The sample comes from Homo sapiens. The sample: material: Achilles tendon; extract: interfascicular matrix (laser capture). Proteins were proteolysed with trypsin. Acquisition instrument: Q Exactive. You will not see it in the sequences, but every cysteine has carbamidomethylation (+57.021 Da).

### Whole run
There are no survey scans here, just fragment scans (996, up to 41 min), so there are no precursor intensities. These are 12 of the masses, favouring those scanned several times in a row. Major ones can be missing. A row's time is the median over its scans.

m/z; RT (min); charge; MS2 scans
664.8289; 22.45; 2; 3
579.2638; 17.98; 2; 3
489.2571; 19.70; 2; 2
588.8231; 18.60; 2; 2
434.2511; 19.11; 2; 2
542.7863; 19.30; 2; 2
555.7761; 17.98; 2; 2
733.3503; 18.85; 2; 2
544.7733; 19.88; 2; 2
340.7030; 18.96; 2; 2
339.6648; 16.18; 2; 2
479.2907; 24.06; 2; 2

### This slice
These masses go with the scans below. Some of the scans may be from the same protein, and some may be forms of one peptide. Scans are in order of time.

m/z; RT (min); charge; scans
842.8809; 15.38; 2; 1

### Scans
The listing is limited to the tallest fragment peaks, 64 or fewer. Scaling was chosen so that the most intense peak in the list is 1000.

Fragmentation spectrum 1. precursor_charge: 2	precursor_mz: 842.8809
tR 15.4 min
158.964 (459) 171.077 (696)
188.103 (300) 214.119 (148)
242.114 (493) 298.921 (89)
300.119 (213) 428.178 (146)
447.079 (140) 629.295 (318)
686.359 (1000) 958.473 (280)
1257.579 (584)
Proposed sequence: GEP(+15.99)GAP(+15.99)GENGTPGQTGAR
Match probability: 0.35
From: Collagen alpha-2(I) chain (COL1A2, P08123), if the peptide is right
Assignments: 686.36: y7, 171.08: internal P(+15.99)G, 1257.58: y13, 242.11: internal P(+15.99)GA, 629.30: y13²⁺, 958.47: y10, 300.12: b3, 428.18: b5

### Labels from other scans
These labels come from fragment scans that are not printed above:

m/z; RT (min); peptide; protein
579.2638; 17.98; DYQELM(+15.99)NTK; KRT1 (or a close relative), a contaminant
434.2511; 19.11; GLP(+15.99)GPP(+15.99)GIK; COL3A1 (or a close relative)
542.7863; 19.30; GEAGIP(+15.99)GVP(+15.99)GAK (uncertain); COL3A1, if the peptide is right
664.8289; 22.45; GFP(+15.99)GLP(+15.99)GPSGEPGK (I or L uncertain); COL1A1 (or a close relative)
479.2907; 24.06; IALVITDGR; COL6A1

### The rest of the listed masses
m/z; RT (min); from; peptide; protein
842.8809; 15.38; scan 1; GEP(+15.99)GAP(+15.99)GENGTPGQTGAR (only a guess); COL1A2, if the peptide is right
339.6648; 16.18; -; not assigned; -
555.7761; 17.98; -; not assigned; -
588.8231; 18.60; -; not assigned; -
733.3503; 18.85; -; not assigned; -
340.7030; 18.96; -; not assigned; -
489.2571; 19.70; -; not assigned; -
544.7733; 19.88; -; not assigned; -